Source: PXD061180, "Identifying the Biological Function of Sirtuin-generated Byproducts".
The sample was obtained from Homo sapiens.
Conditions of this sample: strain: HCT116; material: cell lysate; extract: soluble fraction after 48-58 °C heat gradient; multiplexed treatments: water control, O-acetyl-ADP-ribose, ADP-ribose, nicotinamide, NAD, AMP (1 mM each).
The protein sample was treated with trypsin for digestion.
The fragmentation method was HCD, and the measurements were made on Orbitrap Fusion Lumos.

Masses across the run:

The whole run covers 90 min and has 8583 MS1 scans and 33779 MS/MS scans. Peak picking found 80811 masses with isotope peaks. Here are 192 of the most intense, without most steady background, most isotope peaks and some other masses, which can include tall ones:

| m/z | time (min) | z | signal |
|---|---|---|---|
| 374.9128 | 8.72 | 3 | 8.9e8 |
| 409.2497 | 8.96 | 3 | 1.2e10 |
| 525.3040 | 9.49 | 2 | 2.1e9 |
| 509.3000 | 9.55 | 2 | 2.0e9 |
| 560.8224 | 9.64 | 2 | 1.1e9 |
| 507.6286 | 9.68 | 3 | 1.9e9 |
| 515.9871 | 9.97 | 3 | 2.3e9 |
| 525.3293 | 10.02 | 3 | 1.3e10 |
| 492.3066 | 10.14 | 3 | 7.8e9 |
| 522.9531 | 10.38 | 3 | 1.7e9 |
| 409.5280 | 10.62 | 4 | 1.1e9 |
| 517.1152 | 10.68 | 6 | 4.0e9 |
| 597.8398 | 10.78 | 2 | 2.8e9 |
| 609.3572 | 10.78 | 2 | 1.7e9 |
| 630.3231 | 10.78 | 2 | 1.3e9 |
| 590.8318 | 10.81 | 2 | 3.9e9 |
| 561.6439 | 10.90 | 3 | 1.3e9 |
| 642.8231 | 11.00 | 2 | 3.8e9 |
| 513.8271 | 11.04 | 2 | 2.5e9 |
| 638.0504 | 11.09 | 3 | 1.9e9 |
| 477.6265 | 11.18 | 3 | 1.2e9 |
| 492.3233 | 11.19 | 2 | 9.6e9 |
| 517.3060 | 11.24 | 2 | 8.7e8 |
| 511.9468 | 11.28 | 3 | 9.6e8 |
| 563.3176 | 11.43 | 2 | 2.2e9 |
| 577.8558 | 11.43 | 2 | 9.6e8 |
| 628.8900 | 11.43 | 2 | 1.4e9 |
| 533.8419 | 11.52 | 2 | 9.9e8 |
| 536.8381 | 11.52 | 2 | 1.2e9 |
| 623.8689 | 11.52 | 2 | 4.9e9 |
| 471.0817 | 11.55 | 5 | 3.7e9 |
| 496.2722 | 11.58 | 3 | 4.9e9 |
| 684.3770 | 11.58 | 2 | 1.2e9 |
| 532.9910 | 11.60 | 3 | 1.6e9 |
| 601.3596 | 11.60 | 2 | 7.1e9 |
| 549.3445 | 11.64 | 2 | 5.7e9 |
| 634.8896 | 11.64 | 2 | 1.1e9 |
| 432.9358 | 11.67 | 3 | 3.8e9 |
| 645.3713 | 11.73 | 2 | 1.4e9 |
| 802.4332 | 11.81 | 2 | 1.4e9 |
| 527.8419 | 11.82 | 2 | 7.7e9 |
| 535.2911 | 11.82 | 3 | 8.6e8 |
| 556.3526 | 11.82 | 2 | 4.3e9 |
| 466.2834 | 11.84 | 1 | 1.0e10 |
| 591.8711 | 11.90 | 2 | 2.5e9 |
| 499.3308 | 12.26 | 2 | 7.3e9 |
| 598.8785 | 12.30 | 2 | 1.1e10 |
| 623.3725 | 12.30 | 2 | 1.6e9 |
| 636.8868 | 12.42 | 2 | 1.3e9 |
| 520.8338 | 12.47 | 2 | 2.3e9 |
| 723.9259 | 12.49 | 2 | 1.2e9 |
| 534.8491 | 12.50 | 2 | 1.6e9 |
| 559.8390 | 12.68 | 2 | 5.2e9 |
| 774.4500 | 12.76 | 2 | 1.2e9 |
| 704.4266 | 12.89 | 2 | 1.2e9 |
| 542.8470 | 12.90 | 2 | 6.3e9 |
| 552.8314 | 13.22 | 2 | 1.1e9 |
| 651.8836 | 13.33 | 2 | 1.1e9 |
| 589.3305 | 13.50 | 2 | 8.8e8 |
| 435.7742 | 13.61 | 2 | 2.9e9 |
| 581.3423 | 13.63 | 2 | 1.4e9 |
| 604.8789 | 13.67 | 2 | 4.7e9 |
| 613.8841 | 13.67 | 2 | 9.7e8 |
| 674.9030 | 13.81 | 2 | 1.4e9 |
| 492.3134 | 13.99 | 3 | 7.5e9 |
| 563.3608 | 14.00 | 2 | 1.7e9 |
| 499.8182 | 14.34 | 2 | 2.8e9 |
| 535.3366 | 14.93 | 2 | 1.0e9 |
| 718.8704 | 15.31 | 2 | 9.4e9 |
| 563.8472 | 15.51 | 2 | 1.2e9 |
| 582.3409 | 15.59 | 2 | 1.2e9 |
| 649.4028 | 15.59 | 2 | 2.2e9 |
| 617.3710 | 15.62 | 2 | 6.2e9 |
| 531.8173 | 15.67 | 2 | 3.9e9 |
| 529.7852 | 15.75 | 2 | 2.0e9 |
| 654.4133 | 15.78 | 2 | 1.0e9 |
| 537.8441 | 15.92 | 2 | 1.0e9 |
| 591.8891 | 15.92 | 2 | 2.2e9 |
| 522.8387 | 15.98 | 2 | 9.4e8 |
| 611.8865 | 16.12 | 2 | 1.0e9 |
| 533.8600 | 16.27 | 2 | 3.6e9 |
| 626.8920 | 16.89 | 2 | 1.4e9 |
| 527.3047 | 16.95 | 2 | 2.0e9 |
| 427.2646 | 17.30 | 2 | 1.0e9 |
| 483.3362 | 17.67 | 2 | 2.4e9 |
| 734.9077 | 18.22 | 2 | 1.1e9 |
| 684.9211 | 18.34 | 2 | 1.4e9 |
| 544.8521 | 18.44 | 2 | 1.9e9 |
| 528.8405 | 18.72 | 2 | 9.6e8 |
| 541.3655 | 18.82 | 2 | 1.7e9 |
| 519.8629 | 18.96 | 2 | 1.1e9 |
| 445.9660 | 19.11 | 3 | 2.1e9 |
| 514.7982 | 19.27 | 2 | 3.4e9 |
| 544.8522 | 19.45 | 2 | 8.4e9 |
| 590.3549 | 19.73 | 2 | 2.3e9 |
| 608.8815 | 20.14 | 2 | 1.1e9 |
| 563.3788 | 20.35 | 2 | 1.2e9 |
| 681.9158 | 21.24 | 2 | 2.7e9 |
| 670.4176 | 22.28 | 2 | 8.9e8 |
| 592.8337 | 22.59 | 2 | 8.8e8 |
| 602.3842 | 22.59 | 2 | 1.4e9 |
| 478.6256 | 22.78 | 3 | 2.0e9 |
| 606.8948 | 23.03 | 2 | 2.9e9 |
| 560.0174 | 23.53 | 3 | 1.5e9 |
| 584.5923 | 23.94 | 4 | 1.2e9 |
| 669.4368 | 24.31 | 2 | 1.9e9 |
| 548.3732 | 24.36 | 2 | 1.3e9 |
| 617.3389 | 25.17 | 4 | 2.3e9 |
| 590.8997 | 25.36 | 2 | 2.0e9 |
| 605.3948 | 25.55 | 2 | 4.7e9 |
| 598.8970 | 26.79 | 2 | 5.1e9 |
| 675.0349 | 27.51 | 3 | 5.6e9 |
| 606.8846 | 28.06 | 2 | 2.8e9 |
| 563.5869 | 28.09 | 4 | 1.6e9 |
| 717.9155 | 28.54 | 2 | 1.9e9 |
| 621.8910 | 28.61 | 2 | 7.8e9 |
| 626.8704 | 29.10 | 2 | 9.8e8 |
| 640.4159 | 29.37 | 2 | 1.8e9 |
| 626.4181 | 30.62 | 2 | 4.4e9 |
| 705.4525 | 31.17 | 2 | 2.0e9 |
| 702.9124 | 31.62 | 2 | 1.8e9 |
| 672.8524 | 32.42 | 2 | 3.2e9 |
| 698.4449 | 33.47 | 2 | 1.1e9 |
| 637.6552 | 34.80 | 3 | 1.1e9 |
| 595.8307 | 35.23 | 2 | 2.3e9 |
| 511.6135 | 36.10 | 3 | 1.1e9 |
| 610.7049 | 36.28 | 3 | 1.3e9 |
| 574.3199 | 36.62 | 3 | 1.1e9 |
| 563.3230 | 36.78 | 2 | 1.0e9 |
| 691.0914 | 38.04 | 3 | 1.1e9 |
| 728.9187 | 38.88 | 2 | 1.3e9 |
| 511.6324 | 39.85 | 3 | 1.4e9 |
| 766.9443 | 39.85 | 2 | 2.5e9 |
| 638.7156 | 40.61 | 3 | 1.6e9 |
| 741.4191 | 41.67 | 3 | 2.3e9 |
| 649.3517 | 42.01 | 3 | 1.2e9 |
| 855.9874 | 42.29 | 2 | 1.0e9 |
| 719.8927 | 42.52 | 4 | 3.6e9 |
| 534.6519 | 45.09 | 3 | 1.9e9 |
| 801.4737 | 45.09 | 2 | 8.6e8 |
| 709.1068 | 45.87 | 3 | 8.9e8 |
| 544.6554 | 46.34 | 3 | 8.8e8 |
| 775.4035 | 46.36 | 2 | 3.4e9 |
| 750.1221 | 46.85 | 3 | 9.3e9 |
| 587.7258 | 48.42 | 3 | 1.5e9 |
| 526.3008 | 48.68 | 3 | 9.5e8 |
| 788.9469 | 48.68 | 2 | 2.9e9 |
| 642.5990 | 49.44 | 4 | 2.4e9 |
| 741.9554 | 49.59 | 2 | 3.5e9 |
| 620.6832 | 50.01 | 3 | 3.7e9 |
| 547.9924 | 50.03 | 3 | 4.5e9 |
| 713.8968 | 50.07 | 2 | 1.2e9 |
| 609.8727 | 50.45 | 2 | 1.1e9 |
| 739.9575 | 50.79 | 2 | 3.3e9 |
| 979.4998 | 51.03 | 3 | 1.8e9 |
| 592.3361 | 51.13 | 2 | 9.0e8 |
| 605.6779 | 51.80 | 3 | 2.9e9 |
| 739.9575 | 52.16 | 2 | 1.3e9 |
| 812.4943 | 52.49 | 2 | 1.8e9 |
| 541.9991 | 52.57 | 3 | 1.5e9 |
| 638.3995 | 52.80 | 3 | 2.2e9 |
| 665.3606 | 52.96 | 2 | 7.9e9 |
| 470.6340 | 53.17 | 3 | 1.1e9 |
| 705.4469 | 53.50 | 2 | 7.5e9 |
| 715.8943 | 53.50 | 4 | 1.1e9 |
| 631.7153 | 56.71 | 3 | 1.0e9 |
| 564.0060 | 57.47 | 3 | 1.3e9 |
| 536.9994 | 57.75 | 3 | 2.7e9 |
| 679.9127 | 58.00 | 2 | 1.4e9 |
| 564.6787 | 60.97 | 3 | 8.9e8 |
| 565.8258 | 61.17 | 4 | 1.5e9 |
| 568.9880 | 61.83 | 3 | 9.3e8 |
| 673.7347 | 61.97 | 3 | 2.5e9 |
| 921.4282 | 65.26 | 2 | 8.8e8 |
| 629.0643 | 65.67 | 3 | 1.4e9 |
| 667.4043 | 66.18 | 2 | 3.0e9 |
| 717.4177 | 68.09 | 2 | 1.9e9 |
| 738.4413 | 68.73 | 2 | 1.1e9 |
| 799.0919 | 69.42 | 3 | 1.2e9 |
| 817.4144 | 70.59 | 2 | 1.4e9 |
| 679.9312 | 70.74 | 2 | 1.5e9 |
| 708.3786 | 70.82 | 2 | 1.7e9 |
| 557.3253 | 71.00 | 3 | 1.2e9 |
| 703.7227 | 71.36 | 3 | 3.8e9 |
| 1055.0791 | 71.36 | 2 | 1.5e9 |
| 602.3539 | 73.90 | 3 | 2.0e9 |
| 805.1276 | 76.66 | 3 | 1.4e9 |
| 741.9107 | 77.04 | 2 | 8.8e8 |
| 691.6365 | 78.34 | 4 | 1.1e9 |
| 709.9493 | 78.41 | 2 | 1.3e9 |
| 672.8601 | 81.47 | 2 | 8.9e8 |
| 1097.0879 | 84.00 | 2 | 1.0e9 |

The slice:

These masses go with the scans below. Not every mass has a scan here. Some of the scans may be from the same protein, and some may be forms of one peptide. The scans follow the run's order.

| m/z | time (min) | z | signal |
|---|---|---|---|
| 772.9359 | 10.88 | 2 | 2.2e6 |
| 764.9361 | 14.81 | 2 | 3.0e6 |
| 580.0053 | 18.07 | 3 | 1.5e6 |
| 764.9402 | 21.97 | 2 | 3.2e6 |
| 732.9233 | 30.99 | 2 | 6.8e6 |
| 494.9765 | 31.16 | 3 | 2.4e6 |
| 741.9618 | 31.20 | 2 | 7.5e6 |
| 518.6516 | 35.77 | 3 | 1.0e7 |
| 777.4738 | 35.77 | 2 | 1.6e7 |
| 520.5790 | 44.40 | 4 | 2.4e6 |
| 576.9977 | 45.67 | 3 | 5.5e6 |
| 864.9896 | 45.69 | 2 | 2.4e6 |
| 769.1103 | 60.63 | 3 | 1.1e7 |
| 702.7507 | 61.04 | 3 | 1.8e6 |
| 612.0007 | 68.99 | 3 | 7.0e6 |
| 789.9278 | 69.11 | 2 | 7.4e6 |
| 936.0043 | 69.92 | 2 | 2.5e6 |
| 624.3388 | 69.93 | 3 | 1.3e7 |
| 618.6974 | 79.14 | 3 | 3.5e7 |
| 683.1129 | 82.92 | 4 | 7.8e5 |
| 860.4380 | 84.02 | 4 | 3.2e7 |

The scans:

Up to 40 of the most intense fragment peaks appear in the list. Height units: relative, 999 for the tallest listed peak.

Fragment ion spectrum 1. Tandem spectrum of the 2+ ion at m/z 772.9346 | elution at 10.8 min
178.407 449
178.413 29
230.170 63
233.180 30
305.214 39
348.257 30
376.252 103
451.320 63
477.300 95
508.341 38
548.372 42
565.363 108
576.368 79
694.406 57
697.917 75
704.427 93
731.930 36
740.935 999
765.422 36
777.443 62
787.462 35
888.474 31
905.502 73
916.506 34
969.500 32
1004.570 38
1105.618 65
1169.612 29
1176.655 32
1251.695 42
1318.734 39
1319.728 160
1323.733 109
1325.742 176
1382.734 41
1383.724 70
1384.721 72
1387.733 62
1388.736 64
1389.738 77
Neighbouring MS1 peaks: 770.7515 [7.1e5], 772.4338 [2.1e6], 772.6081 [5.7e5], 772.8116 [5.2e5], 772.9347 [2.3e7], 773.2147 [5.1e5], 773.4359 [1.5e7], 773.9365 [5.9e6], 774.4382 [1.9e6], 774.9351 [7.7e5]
Top candidate: [TMTpro]-ATVQM[Oxidation]EGGK[TMTpro]
Match confidence: 0.99
Other candidates: -
Fragment matches:
whole tag	305.214
a1	348.257
b1	376.252
y1	451.320
b2	477.300
y2	508.341
a3	548.372
y3	565.363
b3	576.368
y4	694.406
b4	704.427
precursor-CH4SO++	740.935
y5-CH4SO	777.443
b5-CH4SO	787.462
y6-CH4SO	905.502
b6-CH4SO	916.506
y6	969.500
y7-CH4SO	1004.570
y8-CH4SO	1105.618
y8	1169.612

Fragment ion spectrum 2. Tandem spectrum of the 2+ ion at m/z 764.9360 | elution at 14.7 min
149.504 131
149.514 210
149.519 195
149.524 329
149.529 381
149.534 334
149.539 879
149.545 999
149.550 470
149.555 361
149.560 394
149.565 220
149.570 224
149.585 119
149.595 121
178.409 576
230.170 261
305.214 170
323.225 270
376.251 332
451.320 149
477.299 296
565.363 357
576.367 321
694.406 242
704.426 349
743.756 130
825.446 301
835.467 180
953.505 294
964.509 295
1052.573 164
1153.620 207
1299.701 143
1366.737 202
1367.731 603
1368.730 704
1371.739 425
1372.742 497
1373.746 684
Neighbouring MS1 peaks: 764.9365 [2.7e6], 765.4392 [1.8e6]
Compared with scan 1, the neutral mass is about 16.00 Da lighter. Recurring here: that scan's b1, b2, b3, b4, y1, y3 and y4. Shifted by that mass: that scan's y6 to 953.505, y8 to 1153.620.
Top candidate: [TMTpro]-ATVQMEGGK[TMTpro]
Match confidence: 0.99
Other candidates: -
Fragment matches:
whole tag	305.214
b1	376.251
y1	451.320
b2	477.299
y3	565.363
b3	576.367
y4	694.406
b4	704.426
y5	825.446
b5	835.467
y6	953.505
b6	964.509
y7	1052.573
y8	1153.620

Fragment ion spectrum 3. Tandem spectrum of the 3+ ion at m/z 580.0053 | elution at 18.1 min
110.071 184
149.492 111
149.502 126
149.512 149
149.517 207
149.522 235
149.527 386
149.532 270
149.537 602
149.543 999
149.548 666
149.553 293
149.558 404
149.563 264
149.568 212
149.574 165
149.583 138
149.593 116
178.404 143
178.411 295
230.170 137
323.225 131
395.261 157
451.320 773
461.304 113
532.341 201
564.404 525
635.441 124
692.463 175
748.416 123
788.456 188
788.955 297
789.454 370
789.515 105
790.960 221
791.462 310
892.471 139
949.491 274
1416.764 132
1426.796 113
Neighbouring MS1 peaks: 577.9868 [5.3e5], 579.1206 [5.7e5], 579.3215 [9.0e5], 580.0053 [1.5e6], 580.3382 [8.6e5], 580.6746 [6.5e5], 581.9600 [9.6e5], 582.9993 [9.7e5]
Top candidate: [TMTpro]-GVASEGSGPGAIK[TMTpro]
Match confidence: 0.99
Other candidates: -
Fragment matches:
y5++	395.261
y1	451.320
b2	461.304
b3	532.341
y2	564.404
y3	635.441
y4	692.463
b5	748.416
y5	789.515
b7	892.471
b8	949.491

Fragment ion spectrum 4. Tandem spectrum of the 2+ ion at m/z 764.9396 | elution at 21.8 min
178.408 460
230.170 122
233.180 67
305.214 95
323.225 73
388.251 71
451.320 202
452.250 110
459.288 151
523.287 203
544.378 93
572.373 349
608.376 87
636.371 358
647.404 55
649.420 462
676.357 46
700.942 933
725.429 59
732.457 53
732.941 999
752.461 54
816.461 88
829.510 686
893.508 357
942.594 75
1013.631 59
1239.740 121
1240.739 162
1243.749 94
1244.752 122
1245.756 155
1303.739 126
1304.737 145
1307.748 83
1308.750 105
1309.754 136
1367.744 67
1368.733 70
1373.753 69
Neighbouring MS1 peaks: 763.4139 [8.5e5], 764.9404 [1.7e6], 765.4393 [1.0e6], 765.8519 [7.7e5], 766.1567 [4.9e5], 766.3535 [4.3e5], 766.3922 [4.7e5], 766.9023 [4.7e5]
Top candidate: [TMTpro]-M[Oxidation]ALPM[Oxidation]PTK[TMTpro]
Match confidence: 0.99
Other candidates: -
Fragment matches:
whole tag	305.214
y1	451.320
b1	452.250
b2-CH4SO	459.288
b2	523.287
b3-CH4SO	572.373
a3	608.376
b3	636.371
y3	649.420
y4-CH4SO	732.457
precursor-CH4SO++	732.941
b5-CH4SO	816.461
y5-CH4SO	829.510
y5	893.508
y6-CH4SO	942.594
y7-CH4SO	1013.631

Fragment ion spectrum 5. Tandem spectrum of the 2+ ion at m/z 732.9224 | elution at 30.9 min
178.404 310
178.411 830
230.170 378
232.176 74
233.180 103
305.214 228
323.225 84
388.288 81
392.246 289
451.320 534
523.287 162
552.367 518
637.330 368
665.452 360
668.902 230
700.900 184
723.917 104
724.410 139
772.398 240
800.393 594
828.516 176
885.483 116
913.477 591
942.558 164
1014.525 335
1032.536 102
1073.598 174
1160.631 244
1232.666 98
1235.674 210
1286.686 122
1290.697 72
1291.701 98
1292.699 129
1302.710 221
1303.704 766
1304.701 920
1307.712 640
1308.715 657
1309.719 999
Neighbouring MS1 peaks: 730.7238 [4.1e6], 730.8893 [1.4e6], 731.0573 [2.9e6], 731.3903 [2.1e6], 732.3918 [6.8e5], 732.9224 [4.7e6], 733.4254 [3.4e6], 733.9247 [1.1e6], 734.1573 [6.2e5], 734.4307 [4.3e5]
Top candidate: [TMTpro]-M[Oxidation]NAYLTK[TMTpro]
Match confidence: 0.85
Other candidates: [TMTpro]-M[Oxidation]ANYLTK[TMTpro] 0.10
Fragment matches, assuming the first:
whole tag	305.214
y1	451.320
y2	552.367
b3	637.330
y3	665.452
precursor-H2O++	723.917
precursor-NH3++	724.410
a4	772.398
b4	800.393
y4	828.516
a5	885.483
b5	913.477
b6	1014.525

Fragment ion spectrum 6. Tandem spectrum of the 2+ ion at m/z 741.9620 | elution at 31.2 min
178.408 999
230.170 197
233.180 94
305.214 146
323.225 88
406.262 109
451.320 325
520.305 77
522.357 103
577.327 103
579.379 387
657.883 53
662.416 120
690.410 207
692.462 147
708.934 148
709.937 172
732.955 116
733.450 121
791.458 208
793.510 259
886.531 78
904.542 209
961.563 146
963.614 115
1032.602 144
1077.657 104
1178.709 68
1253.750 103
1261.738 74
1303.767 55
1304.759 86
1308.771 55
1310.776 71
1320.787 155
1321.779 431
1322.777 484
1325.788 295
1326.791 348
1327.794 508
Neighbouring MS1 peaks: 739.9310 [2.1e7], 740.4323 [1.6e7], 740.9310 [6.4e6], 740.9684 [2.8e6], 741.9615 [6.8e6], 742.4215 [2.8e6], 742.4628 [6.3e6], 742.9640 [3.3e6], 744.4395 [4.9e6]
Top candidate: [TMTpro]-TNGLTLGAK[TMTpro]
Match confidence: 0.99
Other candidates: -
Fragment matches:
whole tag	305.214
b1	406.262
y1	451.320
b2	520.305
y2	522.357
b3	577.327
y3	579.379
a4	662.416
b4	690.410
y4	692.462
precursor-H2O++	732.955
precursor-NH3++	733.450
b5	791.458
y5	793.510
b6-H2O	886.531
b6	904.542
b7	961.563
y7	963.614
b8	1032.602
y8	1077.657

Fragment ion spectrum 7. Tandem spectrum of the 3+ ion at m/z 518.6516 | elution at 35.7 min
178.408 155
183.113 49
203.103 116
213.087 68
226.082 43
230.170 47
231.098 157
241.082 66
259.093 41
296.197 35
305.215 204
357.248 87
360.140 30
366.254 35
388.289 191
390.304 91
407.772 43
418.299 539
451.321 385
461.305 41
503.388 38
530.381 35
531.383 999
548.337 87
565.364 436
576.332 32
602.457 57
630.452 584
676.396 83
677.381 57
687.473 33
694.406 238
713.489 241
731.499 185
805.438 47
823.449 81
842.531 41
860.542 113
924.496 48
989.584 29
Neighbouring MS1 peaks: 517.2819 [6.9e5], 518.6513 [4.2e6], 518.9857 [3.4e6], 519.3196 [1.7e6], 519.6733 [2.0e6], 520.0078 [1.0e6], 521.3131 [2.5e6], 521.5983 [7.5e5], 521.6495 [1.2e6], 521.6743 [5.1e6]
Top candidate: [TMTpro]-VLLTEENK[TMTpro]
Match confidence: 0.95
Other candidates: -
Fragment matches:
internal-TE-CO	203.103
internal-TE-H2O	213.087
internal-TE	231.098
internal-EE-H2O	241.082
internal-EE	259.093
whole tag	305.215
internal-TEE	360.140
y1	451.321
y2-NH3	548.337
y2	565.364
a3	602.457
b3	630.452
y3-H2O	676.396
y3-NH3	677.381
y3	694.406
b4-H2O	713.489
b4	731.499
y4-H2O	805.438
y4	823.449
b5-H2O	842.531
b5	860.542
y5	924.496
b6	989.584

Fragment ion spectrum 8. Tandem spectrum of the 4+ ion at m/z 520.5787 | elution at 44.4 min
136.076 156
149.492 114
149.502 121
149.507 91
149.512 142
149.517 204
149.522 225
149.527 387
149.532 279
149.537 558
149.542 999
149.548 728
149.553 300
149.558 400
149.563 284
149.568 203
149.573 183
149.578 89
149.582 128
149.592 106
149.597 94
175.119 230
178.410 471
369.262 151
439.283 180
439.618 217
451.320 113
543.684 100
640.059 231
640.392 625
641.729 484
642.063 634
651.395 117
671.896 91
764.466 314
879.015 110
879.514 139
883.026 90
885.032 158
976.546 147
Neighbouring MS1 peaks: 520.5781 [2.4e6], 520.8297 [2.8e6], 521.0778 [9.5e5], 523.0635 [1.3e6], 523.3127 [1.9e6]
Top candidate: [TMTpro]-K[TMTpro]PLRPDSLIIYR
Match confidence: 0.90
Other candidates: -
Fragment matches:
Imm-Y	136.076
y1	175.119
b1++	369.262
b6+++	439.283
b6+++ 13C	439.618
b9+++	543.684
y11++	671.896
y6	764.466
y8	976.546

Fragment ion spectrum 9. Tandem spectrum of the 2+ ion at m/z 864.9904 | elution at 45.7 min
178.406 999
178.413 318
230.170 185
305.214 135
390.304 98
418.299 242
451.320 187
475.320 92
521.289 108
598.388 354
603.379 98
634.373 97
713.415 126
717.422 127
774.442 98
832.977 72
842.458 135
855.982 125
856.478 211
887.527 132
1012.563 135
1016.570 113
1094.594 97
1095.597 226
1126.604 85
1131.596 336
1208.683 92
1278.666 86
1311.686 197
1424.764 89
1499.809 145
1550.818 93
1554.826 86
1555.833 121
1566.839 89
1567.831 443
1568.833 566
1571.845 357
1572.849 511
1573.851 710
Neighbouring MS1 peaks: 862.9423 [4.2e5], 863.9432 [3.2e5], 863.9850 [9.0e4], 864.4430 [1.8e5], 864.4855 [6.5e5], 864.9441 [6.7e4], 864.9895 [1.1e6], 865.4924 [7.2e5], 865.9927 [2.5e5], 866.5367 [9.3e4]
Top candidate: [TMTpro]-LGQNGIEDFK[TMTpro]
Match confidence: 0.99
Other candidates: -
Fragment matches:
whole tag	305.214
a1	390.304
b1	418.299
y1	451.320
b2	475.320
y2	598.388
b3	603.379
y3	713.415
b4	717.422
b5	774.442
y4	842.458
precursor-H2O++	855.982
precursor-NH3++	856.478
b6	887.527
y6	1012.563
b7	1016.570
y7	1126.604
b8	1131.596
b9	1278.666
y9	1311.686

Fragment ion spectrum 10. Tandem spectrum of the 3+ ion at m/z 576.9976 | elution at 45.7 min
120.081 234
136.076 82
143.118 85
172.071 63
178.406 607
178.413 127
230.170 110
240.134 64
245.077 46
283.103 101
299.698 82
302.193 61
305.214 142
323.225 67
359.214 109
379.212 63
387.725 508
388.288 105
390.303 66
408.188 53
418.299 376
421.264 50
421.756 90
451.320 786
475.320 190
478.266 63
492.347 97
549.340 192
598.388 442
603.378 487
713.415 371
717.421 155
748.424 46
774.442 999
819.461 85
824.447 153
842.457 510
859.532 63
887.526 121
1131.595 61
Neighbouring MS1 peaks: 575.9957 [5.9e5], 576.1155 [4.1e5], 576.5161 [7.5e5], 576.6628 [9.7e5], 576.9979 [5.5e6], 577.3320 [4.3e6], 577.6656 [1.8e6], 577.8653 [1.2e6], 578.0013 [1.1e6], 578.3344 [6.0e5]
The same neutral mass as scan 9, in a different charge state and at about the same time. Shared peaks include that scan's b4, b5, b6, b8, y1, y2, y3 and y4.
Top candidate: [TMTpro]-LGQNGIEDFK[TMTpro]
Match confidence: 0.99
Other candidates: -
Fragment matches:
Imm-F	120.081
internal-NG	172.071
internal-ED	245.077
y2++	299.698
whole tag	305.214
a1	390.303
b1	418.299
y1	451.320
b2	475.320
y2	598.388
b3	603.378
y3	713.415
b4	717.421
b5	774.442
y4-H2O	824.447
y4	842.457
a6	859.532
b6	887.526
b8	1131.595

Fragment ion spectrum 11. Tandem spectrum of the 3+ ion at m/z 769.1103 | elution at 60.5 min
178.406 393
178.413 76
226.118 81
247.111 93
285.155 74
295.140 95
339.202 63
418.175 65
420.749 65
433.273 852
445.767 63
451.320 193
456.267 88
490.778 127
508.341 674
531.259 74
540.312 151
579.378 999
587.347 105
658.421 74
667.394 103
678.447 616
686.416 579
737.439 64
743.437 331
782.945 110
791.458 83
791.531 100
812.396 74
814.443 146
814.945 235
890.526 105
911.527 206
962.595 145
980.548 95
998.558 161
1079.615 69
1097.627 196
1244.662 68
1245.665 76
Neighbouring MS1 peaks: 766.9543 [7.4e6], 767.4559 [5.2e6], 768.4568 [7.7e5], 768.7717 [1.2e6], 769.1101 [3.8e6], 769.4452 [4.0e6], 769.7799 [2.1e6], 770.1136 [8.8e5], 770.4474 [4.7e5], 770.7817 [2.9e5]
Top candidate: [TMTpro]-QPGVGPASVM[Oxidation]VGNLVAGK[TMTpro]
Match confidence: 0.99
Other candidates: -
Fragment matches:
internal-GPA	226.118
internal-VM[Oxidation]	247.111
internal-GNL	285.155
internal-M[Oxidation]VGN	418.175
b1	433.273
y1	451.320
y2	508.341
y3	579.378
b3	587.347
a4	658.421
y4	678.447
b4	686.416
b5	743.437
y5	791.531
b7	911.527
y7	962.595
b8-H2O	980.548
b8	998.558
b9-H2O	1079.615
b9	1097.627
b10	1244.662
b10 13C	1245.665

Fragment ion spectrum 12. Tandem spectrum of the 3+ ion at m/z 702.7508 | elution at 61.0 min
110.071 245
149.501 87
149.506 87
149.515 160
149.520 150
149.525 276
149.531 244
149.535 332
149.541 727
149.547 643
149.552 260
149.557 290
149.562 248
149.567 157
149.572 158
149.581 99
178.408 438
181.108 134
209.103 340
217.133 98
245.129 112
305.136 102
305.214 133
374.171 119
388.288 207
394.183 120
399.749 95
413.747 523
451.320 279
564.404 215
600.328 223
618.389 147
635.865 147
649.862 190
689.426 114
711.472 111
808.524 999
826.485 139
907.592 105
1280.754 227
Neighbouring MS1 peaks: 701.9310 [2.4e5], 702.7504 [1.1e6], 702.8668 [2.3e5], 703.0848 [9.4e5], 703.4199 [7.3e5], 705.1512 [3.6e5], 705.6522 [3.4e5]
Top candidate: HANAK[TMTpro]PFEVPFLK[TMTpro]
Match confidence: 0.99
Other candidates: -
Fragment matches:
Imm-H	110.071
a2	181.108
b2	209.103
internal-PF-CO	217.133
internal-PF	245.129
b3-H2O	305.136
whole tag	305.214
internal-PFE	374.171
b4	394.183
b5++	413.747
y1	451.320
y2	564.404
b8++	600.328
internal-NAK[TMTpro]	618.389
b9++	649.862
internal-ANAK[TMTpro]	689.426
y3	711.472
y4	808.524
b5	826.485
y5	907.592
y8	1280.754

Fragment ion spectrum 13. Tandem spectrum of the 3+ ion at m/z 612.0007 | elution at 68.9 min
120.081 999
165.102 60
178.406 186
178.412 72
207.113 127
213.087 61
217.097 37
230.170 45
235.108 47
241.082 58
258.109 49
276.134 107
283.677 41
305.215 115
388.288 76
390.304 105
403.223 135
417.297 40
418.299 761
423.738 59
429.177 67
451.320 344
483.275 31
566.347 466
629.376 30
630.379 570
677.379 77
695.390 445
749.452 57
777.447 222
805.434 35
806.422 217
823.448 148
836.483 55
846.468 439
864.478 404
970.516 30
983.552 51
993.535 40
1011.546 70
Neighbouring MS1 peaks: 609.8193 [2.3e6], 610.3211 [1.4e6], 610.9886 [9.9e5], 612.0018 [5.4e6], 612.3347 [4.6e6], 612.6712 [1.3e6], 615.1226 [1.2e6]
Top candidate: [TMTpro]-LPDFSFQEDK[TMTpro]
Match confidence: 0.99
Other candidates: -
Fragment matches:
Imm-F	120.081
internal-FS-CO	207.113
internal-PD	213.087
internal-FS-H2O	217.097
internal-FS	235.108
internal-QE	258.109
internal-FQ	276.134
y2++	283.677
whole tag	305.215
a1	390.304
y4-H2O++	403.223
b1	418.299
y1	451.320
y2	566.347
b3	630.379
y3-H2O	677.379
y3	695.390
a4	749.452
b4	777.447
y4-H2O	805.434
y4-NH3	806.422
y4	823.448
a5	836.483
b5-H2O	846.468
b5	864.478
y5	970.516
a6	983.552
b6-H2O	993.535
b6	1011.546

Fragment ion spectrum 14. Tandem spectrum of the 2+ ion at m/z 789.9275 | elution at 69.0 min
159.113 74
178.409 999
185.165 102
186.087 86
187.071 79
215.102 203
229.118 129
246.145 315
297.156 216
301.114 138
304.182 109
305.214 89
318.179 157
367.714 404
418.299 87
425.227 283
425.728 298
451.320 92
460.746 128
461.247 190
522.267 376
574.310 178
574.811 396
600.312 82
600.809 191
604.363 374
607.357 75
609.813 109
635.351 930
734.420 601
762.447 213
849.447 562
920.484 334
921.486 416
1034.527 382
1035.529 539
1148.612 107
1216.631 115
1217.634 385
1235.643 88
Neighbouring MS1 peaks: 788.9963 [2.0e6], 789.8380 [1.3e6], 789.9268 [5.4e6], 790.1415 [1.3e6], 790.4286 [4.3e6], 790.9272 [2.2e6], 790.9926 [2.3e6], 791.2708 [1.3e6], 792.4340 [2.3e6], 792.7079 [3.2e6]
Top candidate: [TMTpro]-GC[Carbamidomethyl]IVDANLSVLN
Match confidence: 0.99
Other candidates: -
Fragment matches:
y2-NH3	229.118
y2	246.145
internal-DAN	301.114
whole tag	305.214
b2	522.267
a3	607.357
b3	635.351
b4	734.420
b5	849.447
b6	920.484
b7	1034.527
b9-H2O	1216.631

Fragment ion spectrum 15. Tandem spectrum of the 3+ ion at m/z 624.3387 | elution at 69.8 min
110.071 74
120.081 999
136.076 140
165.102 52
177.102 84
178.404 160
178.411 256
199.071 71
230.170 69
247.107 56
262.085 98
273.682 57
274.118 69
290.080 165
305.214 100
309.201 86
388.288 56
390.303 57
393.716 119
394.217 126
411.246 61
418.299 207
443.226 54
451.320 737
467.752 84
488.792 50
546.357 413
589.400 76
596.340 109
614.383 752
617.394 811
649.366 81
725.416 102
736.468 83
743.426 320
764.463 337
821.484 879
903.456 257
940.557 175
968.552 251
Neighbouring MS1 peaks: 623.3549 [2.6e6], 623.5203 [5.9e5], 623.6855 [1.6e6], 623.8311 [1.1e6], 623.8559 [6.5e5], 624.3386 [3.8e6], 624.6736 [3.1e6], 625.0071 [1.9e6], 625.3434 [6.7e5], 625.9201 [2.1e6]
Top candidate: [TMTpro]-LQAFGFC[Carbamidomethyl]EYK[TMTpro]
Match confidence: 0.99
Other candidates: -
Fragment matches:
Imm-F	120.081
Imm-Y	136.076
internal-C[Carbamidomethyl]E-CO	262.085
internal-C[Carbamidomethyl]E	290.080
whole tag	305.214
a1	390.303
b1	418.299
y4-H2O++	443.226
y1	451.320
b2	546.357
a3	589.400
y2	614.383
b3	617.394
y3-H2O	725.416
a4	736.468
y3	743.426
b4	764.463
b5	821.484
y4	903.456
a6	940.557
b6	968.552

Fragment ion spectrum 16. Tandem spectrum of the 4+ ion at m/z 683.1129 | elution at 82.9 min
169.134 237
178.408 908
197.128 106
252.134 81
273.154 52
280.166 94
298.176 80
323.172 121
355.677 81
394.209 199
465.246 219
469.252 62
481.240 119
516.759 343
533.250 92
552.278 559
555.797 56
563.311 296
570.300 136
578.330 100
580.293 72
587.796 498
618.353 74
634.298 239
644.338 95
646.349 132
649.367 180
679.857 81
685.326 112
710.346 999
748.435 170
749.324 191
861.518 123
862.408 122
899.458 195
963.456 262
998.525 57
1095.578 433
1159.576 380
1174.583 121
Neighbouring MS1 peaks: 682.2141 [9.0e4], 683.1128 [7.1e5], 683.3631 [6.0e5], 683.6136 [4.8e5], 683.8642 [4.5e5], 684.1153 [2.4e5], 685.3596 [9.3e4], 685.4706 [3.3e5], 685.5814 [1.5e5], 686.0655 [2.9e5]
Top candidate: [TMTpro]-NSGM[Oxidation]PPGAAAIAVLPVTLDTPM[Oxidation]NR
Match confidence: 0.90
Other candidates: -
Fragment matches:
internal-PPG	252.134
internal-PVT-H2O	280.166
internal-PVT	298.176
internal-PPGA	323.172
internal-PPGAA	394.209
internal-PPGAAA	465.246
y4-CH4SO	469.252
y4	533.250
b3	563.311
y5-CH4SO	570.300
y10++	580.293
y5	634.298
b4-CH4SO	646.349
y6-CH4SO	685.326
b4	710.346
y6	749.324
y7	862.408
y8-CH4SO	899.458
y8	963.456
y9-CH4SO	998.525
y10-CH4SO	1095.578
y10	1159.576
b10	1174.583

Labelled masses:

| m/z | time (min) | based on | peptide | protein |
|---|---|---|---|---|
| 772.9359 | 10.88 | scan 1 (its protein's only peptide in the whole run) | [TMTpro]-ATVQM[Oxidation]EGGK[TMTpro] | FABP6 (rests on one peptide) |
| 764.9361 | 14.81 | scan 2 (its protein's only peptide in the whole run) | [TMTpro]-ATVQMEGGK[TMTpro] | FABP6 (rests on one peptide) |
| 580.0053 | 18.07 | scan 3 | [TMTpro]-GVASEGSGPGAIK[TMTpro] | FAM110C |
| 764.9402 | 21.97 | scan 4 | [TMTpro]-M[Oxidation]ALPM[Oxidation]PTK[TMTpro] | DIP2B |
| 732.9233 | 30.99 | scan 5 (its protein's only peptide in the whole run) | [TMTpro]-M[Oxidation]NAYLTK[TMTpro] | DLG2 (rests on one peptide) |
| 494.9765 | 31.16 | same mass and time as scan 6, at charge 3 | [TMTpro]-TNGLTLGAK[TMTpro] | PFN2 |
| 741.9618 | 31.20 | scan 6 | [TMTpro]-TNGLTLGAK[TMTpro] | PFN2 |
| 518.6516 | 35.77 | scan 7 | [TMTpro]-VLLTEENK[TMTpro] | CDC42BPA |
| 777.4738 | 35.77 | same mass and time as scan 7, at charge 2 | [TMTpro]-VLLTEENK[TMTpro] | CDC42BPA |
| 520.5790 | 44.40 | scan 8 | [TMTpro]-K[TMTpro]PLRPDSLIIYR | FAM110C |
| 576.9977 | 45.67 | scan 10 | [TMTpro]-LGQNGIEDFK[TMTpro] | CDC42BPA (or a close relative) |
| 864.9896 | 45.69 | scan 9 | [TMTpro]-LGQNGIEDFK[TMTpro] | CDC42BPA (or a close relative) |
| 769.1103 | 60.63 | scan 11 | [TMTpro]-QPGVGPASVM[Oxidation]VGNLVAGK[TMTpro] | DIP2B |
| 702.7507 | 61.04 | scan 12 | HANAK[TMTpro]PFEVPFLK[TMTpro] | NUDT5 |
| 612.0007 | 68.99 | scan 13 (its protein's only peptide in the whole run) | [TMTpro]-LPDFSFQEDK[TMTpro] | ZFYVE16 (rests on one peptide) |
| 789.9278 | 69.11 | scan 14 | [TMTpro]-GC[Carbamidomethyl]IVDANLSVLN | RPS6 |
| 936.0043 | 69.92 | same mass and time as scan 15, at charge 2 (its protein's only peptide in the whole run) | [TMTpro]-LQAFGFC[Carbamidomethyl]EYK[TMTpro] | RBM25 (rests on one peptide) |
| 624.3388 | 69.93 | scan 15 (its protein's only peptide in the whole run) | [TMTpro]-LQAFGFC[Carbamidomethyl]EYK[TMTpro] | RBM25 (rests on one peptide) |
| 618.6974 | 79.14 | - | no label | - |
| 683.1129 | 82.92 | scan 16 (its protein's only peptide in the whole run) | [TMTpro]-NSGM[Oxidation]PPGAAAIAVLPVTLDTPM[Oxidation]NR | QDPR (rests on one peptide) |
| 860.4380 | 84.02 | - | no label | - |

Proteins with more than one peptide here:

- Scans 3 and 8: 2 peptides of Protein FAM110C (FAM110C, Q1W6H9). These scans cover residues 57-69 and 93-104 of its 321 residues.
- Scans 4 and 11: 2 peptides of Disco-interacting protein 2 homolog B (DIP2B, Q9P265). These scans cover residues 119-126 and 949-966 of its 1576 residues.
- Scans 7, 9 and 10: 2 peptides of Serine/threonine-protein kinase MRCK alpha (CDC42BPA, Q5VT25). These scans cover residues 329-338 and 770-777 of its 1732 residues. 1 of the peptides could also come from a close relative.